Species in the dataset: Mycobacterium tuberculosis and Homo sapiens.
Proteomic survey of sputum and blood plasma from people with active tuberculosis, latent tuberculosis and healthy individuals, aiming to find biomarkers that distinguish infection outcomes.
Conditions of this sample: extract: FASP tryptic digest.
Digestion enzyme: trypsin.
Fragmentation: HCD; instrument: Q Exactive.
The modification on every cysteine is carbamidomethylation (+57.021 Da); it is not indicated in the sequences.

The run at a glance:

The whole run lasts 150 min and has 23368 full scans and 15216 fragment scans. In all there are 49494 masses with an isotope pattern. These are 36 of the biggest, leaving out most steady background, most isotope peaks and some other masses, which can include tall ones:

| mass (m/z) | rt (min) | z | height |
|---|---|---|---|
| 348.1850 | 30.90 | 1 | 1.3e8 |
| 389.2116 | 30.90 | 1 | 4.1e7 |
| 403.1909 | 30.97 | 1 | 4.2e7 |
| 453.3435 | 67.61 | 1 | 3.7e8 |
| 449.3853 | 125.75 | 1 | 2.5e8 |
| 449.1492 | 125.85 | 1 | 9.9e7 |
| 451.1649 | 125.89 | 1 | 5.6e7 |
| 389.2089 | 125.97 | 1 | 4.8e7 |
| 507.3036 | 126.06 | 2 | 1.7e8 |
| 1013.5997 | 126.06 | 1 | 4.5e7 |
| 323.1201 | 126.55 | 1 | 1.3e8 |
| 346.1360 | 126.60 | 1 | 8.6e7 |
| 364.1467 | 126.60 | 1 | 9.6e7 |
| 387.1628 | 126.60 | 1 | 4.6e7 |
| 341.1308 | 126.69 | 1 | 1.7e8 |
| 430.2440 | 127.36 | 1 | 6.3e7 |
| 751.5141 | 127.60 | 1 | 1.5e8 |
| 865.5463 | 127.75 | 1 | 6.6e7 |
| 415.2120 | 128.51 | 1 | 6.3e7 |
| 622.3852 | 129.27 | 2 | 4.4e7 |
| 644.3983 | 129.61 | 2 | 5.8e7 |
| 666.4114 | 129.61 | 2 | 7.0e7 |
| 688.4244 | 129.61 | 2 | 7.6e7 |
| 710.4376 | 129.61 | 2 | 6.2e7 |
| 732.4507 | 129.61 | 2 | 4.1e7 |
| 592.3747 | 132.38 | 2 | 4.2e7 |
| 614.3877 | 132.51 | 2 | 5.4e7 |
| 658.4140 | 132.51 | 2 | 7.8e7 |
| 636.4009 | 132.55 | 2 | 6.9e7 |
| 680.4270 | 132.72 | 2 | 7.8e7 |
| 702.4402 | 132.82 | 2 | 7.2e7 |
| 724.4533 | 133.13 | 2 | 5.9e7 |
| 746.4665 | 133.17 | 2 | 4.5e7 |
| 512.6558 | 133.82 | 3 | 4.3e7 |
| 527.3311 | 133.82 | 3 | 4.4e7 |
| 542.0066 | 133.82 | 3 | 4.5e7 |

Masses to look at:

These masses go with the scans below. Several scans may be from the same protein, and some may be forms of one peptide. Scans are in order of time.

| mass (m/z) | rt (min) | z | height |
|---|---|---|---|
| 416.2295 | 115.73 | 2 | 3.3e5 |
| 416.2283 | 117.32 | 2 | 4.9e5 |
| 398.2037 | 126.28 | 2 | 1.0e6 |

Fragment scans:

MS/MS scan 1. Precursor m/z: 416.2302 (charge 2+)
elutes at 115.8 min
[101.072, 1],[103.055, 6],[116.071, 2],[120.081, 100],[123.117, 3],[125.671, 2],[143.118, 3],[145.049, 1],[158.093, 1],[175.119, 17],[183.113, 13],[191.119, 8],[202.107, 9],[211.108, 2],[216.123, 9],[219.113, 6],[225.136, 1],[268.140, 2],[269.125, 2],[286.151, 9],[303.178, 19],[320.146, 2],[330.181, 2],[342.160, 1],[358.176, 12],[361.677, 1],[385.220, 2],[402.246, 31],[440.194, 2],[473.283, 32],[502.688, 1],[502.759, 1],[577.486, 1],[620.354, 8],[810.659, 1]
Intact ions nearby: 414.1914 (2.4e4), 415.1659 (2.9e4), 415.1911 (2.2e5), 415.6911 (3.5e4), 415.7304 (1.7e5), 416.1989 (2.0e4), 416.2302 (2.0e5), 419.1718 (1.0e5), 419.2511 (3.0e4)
Rank 1: MQVAVQR
Match probability: 98%
From: Uncharacterized protein (ERS007739_01038, A0A916L966, Mycobacterium tuberculosis)
Explained peaks: Q immonium (101.072), y_1-NH3 (158.093), y_1 (175.119), y_2-NH3 (286.151), y_2 (303.178), y_3-NH3 (385.220), y_3 (402.246), y_4 (473.283)

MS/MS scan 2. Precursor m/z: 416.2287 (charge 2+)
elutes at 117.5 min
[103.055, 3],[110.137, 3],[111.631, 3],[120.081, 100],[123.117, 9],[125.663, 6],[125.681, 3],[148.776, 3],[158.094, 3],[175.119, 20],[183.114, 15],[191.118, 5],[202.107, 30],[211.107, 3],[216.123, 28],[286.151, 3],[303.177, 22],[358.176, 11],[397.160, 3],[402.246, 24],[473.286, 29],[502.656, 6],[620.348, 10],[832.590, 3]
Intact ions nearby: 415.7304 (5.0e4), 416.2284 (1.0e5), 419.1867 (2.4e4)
The same precursor as scan 1, but 2 min later. The peaks in common include that scan's y_1, y_2, y_3 and y_4.
Rank 1: MQVAVQR
Match probability: 98%
From: Uncharacterized protein (ERS007739_01038, A0A916L966, Mycobacterium tuberculosis)
Explained peaks: y_1-NH3 (158.094), y_1 (175.119), y_2-NH3 (286.151), y_2 (303.177), y_3 (402.246), y_4 (473.286)

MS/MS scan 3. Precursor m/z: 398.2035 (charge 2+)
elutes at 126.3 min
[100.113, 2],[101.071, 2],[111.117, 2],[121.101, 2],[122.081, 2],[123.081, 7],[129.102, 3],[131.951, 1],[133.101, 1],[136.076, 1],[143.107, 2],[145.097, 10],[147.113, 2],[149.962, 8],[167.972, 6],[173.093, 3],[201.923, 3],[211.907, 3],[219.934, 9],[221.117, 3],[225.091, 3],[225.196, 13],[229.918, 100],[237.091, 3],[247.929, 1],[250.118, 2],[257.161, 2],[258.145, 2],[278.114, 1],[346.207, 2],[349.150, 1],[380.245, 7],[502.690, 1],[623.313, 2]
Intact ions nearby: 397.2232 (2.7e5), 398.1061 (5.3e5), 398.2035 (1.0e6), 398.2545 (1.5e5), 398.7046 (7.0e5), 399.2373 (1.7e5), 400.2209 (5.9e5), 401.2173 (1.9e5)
Rank 1: no peptide assigned

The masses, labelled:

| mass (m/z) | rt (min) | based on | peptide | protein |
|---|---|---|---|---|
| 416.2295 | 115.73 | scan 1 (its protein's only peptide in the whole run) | MQVAVQR | Uncharacterized protein (A0A916L966) (rests on one peptide) |
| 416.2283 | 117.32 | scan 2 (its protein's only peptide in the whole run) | MQVAVQR | Uncharacterized protein (A0A916L966) (rests on one peptide) |
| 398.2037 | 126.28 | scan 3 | unknown | - |